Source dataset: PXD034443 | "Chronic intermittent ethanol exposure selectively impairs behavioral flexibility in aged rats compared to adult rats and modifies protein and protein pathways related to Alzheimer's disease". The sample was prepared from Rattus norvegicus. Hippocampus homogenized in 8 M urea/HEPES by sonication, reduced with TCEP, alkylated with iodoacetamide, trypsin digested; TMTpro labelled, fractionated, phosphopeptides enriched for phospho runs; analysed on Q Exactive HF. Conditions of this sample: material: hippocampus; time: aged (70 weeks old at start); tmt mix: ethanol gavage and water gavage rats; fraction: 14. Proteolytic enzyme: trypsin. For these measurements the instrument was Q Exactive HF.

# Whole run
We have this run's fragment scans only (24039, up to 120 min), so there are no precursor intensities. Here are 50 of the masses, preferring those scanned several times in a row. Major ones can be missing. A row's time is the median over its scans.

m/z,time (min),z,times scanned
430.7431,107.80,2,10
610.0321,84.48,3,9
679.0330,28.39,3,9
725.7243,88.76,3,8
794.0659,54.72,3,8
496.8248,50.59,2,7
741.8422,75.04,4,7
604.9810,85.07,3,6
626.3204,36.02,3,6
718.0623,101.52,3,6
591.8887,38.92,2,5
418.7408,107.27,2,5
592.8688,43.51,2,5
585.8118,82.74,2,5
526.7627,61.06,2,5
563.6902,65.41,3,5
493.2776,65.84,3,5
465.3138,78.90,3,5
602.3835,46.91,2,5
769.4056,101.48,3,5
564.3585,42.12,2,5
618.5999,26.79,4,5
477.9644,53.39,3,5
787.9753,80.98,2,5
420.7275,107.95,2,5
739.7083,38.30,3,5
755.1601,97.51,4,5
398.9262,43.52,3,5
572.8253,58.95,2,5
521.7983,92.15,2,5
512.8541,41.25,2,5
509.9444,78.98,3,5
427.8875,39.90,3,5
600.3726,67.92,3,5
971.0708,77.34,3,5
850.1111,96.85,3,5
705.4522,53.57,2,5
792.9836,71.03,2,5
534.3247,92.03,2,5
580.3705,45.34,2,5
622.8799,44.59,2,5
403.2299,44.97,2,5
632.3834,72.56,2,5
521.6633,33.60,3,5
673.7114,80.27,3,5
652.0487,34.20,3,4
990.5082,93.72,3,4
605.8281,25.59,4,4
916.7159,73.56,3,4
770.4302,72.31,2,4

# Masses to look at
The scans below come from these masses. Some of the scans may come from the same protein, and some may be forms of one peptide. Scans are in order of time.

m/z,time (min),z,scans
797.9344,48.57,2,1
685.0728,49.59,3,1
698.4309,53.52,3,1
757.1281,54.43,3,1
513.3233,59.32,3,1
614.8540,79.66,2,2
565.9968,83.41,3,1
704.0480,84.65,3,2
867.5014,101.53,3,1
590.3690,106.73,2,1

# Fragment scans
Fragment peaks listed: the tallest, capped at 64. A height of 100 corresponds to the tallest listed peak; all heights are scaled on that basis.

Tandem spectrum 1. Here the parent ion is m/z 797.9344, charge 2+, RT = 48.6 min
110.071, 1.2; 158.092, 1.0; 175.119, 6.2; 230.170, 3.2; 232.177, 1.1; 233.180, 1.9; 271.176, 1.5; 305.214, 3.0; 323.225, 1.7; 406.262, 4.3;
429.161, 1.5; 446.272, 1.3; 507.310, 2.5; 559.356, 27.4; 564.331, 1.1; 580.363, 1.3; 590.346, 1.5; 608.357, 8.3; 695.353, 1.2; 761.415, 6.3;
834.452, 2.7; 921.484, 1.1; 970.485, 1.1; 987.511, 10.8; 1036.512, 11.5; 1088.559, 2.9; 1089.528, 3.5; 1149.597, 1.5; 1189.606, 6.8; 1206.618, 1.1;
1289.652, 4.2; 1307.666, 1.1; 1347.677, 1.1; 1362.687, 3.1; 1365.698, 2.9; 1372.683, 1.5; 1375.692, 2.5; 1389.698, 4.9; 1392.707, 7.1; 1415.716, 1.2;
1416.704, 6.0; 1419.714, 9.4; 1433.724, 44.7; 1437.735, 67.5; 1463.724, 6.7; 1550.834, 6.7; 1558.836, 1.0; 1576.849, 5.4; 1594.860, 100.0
Peptide: (+304.21)-TTTPESDLGTLR
Conf.: 99%
Source protein: Teneurin transmembrane protein 3 (Tenm3, A0ABK0M886)
Explained peaks: y1-NH3 = 158.092, y1 = 175.119, y2-NH3 = 271.176, whole tag = 305.214, b1 = 406.262, PESD internal = 429.161, y4 = 446.272, b2 = 507.310, y5 = 559.356, a3 = 580.363, b3-H2O = 590.346, b3 = 608.357, y7 = 761.415, b5 = 834.452, b6 = 921.484, y9-NH3 = 970.485, y9 = 987.511, b7 = 1036.512, y10 = 1088.559, b8 = 1149.597, y11 = 1189.606, b9 = 1206.618, b10-H2O = 1289.652, b10 = 1307.666, prec = 1594.860

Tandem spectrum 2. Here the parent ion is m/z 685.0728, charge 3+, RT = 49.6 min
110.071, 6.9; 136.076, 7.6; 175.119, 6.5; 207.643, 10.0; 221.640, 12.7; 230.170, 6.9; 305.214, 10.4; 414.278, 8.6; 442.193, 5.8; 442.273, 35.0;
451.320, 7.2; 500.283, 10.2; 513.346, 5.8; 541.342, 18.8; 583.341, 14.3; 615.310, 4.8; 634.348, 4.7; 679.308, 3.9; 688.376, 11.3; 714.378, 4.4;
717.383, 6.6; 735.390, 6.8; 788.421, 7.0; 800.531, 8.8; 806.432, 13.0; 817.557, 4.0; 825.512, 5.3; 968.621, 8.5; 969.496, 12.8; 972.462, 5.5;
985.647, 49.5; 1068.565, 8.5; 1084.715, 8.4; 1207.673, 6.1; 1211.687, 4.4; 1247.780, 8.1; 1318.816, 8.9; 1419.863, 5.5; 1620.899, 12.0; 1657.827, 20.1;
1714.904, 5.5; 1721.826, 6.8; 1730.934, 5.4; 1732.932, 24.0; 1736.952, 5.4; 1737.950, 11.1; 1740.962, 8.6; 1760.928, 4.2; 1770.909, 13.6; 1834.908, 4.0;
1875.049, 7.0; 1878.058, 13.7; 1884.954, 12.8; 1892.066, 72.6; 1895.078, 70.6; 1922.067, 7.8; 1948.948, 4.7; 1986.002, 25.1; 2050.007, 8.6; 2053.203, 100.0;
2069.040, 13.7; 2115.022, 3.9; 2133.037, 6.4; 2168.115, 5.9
Peptide: (+304.21)-SNQTAYVPAPLRK(+304.21)
Conf.: 99%
Source protein: LIM and calponin homology domains 1 (Limch1, A0A8I5XVC5)
Explained peaks: imm(Y) = 136.076, whole tag = 305.214, y1 = 451.320, b3 = 634.348, b4-H2O = 717.383, b4 = 735.390, b5-H2O = 788.421, y4-NH3 = 800.531, b5 = 806.432, y4 = 817.557, y6-NH3 = 968.621, b6 = 969.496, y6 = 985.647, b7 = 1068.565, y7 = 1084.715, y8 = 1247.780, y9 = 1318.816, y10 = 1419.863, prec = 2053.203

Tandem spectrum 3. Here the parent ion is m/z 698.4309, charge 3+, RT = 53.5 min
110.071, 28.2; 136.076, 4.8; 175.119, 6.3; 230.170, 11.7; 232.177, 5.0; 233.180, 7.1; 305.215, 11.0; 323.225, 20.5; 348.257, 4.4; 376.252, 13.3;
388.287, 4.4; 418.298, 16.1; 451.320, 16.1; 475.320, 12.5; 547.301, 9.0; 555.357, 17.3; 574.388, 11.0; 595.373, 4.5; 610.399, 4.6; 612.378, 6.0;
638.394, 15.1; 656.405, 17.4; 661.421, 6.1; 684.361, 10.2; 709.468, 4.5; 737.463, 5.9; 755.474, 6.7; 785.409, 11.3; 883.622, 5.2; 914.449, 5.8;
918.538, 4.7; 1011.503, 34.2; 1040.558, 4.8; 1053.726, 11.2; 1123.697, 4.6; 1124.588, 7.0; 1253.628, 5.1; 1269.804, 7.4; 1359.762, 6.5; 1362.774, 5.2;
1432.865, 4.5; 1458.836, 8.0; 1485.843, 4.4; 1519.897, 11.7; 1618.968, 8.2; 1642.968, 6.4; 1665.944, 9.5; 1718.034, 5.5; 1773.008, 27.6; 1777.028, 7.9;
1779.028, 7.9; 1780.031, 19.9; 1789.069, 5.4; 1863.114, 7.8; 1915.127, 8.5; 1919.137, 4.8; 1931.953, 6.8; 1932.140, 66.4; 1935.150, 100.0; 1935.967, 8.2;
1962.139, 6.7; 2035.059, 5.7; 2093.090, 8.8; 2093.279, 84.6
Peptide: (+304.21)-AVVSYSEGLK(+304.21)K(+304.21)
Conf.: 99%
Source protein: Tetratricopeptide repeat domain 4 (Ttc4, A0ABK0LB98)
Explained peaks: imm(Y) = 136.076, whole tag = 305.215, a1 = 348.257, b1 = 376.252, y1 = 451.320, b2 = 475.320, b3 = 574.388, b4 = 661.421, y2 = 883.622, b7 = 1040.558, y4 = 1053.726, y6 = 1269.804, y7 = 1432.865, y8 = 1519.897, y9 = 1618.968, b10 = 1642.968, y10 = 1718.034, prec = 2093.279

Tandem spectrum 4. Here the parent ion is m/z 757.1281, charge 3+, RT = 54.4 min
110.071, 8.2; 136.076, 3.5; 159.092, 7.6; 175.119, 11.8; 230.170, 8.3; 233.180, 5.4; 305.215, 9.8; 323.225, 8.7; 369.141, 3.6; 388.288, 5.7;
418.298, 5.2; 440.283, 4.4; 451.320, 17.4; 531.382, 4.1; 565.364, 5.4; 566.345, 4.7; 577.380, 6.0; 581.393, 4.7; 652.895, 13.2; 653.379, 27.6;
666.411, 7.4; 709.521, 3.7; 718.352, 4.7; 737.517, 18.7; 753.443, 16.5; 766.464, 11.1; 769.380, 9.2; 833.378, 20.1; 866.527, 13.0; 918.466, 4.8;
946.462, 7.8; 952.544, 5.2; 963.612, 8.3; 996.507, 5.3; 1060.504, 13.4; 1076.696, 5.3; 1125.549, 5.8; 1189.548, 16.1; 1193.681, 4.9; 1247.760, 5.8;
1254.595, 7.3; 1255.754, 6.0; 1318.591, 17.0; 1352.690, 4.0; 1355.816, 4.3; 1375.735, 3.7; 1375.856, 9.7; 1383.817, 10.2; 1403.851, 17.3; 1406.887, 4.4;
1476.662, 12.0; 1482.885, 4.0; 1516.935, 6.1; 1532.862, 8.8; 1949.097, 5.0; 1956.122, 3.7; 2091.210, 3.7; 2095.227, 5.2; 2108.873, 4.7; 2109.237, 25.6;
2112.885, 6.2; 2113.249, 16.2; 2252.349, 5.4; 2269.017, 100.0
Peptide: (+304.21)-K(+304.21)PEIGNGVLSTNK(+304.21)
Conf.: 99%
Source protein: C4b-binding protein alpha chain (C4bpa, Q63514)
Explained peaks: whole tag = 305.215, y1 = 451.320, y2 = 565.364, b7++ = 652.895, y3 = 666.411, a1 = 709.521, b1 = 737.517, y4 = 753.443, y5 = 866.527, b3 = 963.612, b4 = 1076.696, y9 = 1193.681, b6 = 1247.760, a8 = 1375.856, b8 = 1403.851, b9 = 1516.935, y12 = 1532.862

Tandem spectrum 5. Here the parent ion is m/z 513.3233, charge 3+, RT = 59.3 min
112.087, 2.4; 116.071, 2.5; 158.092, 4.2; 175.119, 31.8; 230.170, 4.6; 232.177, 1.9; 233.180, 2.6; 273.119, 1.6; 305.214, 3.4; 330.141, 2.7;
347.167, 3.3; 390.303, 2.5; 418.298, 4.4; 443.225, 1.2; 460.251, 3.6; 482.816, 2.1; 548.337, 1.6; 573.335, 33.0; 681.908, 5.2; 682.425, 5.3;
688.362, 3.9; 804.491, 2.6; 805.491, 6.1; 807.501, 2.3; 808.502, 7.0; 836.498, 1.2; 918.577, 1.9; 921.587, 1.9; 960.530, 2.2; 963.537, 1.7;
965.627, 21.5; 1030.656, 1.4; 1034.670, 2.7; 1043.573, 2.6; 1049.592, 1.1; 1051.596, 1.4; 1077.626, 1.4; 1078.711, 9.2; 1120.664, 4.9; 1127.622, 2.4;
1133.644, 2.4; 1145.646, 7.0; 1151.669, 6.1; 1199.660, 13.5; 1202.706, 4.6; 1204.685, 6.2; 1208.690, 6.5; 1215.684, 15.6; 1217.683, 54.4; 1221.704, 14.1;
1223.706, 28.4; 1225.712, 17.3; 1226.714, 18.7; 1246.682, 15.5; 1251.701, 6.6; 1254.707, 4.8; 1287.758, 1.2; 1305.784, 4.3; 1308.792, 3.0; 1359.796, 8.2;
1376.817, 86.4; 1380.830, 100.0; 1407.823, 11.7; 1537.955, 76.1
Peptide: (+304.21)-IK(+304.21)DILGDR
Conf.: 99%
Source protein: Amine oxidase [flavin-containing] B (Maob, P19643)
Explained peaks: imm(R-NH3) = 112.087, y1-NH3 = 158.092, y1 = 175.119, y2-NH3 = 273.119, whole tag = 305.214, y3-NH3 = 330.141, y3 = 347.167, a1 = 390.303, b1 = 418.298, y4-NH3 = 443.225, y4 = 460.251, y5 = 573.335, b7++ = 682.425, y6 = 688.362, b3 = 965.627, b4 = 1078.711, y7 = 1120.664, prec = 1537.955

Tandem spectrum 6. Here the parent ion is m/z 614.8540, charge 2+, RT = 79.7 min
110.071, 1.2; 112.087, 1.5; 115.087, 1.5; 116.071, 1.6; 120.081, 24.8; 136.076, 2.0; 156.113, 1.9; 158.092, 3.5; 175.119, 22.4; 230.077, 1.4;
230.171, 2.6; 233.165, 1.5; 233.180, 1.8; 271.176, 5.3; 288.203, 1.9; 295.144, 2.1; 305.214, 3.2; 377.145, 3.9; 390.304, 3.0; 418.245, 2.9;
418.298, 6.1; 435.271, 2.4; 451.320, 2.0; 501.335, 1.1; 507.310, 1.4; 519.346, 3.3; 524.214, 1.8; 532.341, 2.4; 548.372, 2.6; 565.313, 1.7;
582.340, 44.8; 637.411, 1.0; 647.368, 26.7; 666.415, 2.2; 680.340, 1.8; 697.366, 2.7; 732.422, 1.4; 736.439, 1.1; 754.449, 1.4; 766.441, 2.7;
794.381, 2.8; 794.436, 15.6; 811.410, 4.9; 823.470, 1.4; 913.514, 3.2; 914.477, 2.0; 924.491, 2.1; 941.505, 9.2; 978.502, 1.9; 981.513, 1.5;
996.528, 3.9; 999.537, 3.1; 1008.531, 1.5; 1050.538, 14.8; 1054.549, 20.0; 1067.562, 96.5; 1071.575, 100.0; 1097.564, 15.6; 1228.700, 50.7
Peptide: (+304.21)-INDFFLR
Conf.: 99%
Source protein: Inositol 1,4,5-trisphosphate-gated calcium channel ITPR1 (Itpr1, P29994)
Explained peaks: imm(R-NH3) = 112.087, imm(F) = 120.081, y1-NH3 = 158.092, y1 = 175.119, y2-NH3 = 271.176, y2 = 288.203, whole tag = 305.214, NDF internal = 377.145, a1 = 390.304, y3-NH3 = 418.245, b1 = 418.298, y3 = 435.271, NDFF internal = 524.214, b2 = 532.341, y4-NH3 = 565.313, y4 = 582.340, b3 = 647.368, y5-NH3 = 680.340, y5 = 697.366, a4 = 766.441, y6-NH3 = 794.381, b4 = 794.436, y6 = 811.410, a5 = 913.514, b5 = 941.505, prec = 1228.700

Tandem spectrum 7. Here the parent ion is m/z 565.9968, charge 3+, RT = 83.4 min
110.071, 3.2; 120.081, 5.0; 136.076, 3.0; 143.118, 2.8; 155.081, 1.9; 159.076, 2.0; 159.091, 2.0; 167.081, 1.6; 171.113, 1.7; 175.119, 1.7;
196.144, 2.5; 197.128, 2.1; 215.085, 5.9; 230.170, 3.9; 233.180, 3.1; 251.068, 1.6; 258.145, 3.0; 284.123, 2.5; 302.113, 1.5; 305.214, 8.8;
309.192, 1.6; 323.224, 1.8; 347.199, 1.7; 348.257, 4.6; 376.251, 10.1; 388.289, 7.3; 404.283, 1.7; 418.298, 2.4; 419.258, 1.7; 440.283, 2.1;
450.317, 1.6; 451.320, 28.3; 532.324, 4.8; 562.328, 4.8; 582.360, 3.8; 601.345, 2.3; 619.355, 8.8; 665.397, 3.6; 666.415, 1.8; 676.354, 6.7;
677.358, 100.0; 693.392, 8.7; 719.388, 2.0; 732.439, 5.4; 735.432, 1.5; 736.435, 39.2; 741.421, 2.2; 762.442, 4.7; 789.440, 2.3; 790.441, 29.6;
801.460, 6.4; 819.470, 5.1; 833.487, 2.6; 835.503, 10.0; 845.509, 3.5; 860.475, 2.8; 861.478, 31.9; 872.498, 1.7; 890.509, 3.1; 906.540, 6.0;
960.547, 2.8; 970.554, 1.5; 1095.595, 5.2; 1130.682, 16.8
Peptide: (+304.21)-AWDIAVAT(-18.01)MK(+304.21)
Conf.: 90%
Source protein: Peptidyl-prolyl cis-trans isomerase FKBP4 (Fkbp4, Q9QVC8)
Explained peaks: AV-CO internal = 143.118, AT(-18.01) internal = 155.081, imm(W) = 159.091, AV internal = 171.113, T(-18.01)M internal = 215.085, WD internal = 302.113, whole tag = 305.214, a1 = 348.257, b1 = 376.251, y1 = 451.320, b2 = 562.328, y2 = 582.360, y3 = 665.397, b3 = 677.358, y4 = 736.435, a4 = 762.442, b4 = 790.441, a5 = 833.487, y5 = 835.503, b5 = 861.478, y6 = 906.540, b6 = 960.547

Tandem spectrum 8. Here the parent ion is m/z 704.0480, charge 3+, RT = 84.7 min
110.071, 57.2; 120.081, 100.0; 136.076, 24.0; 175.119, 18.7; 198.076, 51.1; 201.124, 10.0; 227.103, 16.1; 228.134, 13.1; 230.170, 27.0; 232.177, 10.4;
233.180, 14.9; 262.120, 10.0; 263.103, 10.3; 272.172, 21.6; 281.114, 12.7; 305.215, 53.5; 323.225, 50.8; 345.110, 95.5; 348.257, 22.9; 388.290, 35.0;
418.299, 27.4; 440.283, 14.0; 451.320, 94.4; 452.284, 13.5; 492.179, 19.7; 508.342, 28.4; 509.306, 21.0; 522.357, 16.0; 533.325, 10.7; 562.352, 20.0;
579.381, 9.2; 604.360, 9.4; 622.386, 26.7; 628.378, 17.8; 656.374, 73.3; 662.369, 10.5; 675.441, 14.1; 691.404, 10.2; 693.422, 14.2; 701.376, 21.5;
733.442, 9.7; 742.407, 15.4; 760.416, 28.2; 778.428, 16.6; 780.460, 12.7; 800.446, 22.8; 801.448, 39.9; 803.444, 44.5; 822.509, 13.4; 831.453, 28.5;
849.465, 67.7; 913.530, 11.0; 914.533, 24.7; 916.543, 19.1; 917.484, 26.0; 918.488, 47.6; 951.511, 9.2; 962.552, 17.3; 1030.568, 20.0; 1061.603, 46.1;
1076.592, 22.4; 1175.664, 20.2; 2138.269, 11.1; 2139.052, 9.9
Peptide: (+304.21)-FGFFNLQEENQK(+304.21) via the M+1 peak
Conf.: 99%
Source protein: Laminin subunit alpha 2 (Lama2, A0A8I5ZPP7)
Explained peaks: imm(F) = 120.081, whole tag = 305.215, y1 = 451.320, b1 = 452.284, b2 = 509.306, y2-NH3 = 562.352, y2 = 579.381, a3 = 628.378, b3 = 656.374, y3 = 693.422, b4 = 803.444, b5 = 917.484, b5 iso1 = 918.488, y5 = 951.511, b6 = 1030.568

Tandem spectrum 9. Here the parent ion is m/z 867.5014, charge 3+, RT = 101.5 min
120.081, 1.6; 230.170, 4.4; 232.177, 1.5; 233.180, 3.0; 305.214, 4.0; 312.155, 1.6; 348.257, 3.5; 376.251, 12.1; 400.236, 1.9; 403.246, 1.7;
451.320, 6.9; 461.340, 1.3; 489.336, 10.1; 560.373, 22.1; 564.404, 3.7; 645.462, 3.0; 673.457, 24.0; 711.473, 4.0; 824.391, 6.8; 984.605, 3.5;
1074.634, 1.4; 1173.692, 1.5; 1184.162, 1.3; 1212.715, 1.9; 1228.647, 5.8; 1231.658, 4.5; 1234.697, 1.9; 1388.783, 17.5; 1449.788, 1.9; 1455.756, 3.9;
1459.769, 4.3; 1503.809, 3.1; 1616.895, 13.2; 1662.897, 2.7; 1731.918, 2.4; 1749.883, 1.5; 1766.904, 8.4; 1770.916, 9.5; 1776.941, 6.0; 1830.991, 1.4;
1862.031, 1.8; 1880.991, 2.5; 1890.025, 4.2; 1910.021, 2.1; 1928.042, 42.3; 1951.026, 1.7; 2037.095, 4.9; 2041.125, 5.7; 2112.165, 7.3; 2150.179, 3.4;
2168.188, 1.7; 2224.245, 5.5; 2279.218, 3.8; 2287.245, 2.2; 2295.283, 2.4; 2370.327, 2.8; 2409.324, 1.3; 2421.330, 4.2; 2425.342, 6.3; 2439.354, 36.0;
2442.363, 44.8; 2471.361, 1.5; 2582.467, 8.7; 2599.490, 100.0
Peptide: unidentified

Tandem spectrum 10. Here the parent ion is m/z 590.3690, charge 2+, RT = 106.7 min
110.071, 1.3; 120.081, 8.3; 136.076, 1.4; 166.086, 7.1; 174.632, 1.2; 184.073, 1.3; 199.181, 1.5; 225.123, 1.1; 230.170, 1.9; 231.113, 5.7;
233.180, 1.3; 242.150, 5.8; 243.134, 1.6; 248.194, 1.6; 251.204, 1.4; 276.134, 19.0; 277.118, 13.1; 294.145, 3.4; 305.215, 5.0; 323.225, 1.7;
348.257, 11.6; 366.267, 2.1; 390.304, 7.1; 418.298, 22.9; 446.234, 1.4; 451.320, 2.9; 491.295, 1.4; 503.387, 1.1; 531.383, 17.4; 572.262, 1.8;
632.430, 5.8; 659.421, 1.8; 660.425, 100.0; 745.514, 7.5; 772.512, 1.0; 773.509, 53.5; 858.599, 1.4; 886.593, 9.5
Peptide: (+304.21)-IIEILQF
Conf.: 95%
Source protein: Inositol 1,4,5-trisphosphate-gated calcium channel ITPR1 (Itpr1, P29994) (or a close relative)
Explained peaks: imm(F) = 120.081, y1 = 166.086, IE-H2O internal = 225.123, LQ internal = 242.150, IE internal = 243.134, y2-H2O = 276.134, y2-NH3 = 277.118, y2 = 294.145, whole tag = 305.215, a1 = 390.304, b1 = 418.298, a2 = 503.387, b2 = 531.383, a3 = 632.430, b3 = 660.425, a4 = 745.514, b4 = 773.509, a5 = 858.599, b5 = 886.593

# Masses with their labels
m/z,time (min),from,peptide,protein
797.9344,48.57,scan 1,(+304.21)-TTTPESDLGTLR,Tenm3
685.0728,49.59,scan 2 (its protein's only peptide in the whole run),(+304.21)-SNQTAYVPAPLRK(+304.21),Limch1 (rests on one peptide)
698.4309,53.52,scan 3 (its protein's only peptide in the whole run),(+304.21)-AVVSYSEGLK(+304.21)K(+304.21),Ttc4 (rests on one peptide)
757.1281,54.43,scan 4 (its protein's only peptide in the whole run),(+304.21)-K(+304.21)PEIGNGVLSTNK(+304.21),C4bpa (rests on one peptide)
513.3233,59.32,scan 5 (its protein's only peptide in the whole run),(+304.21)-IK(+304.21)DILGDR,Maob (rests on one peptide)
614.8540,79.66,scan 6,(+304.21)-INDFFLR,Itpr1
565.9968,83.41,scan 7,(+304.21)-AWDIAVAT(-18.01)MK(+304.21),Fkbp4
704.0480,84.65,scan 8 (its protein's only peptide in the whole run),(+304.21)-FGFFNLQEENQK(+304.21) via the M+1 peak,Lama2 (rests on one peptide)
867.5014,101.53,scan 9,unknown,-
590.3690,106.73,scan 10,(+304.21)-IIEILQF,Itpr1 (or a close relative)

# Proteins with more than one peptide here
- Scans 6 and 10: 2 peptides of Inositol 1,4,5-trisphosphate-gated calcium channel ITPR1 (Itpr1, P29994). These scans cover residues 974-980 and 2240-2246 of its 2750 residues. 1 of the peptides could also come from a close relative.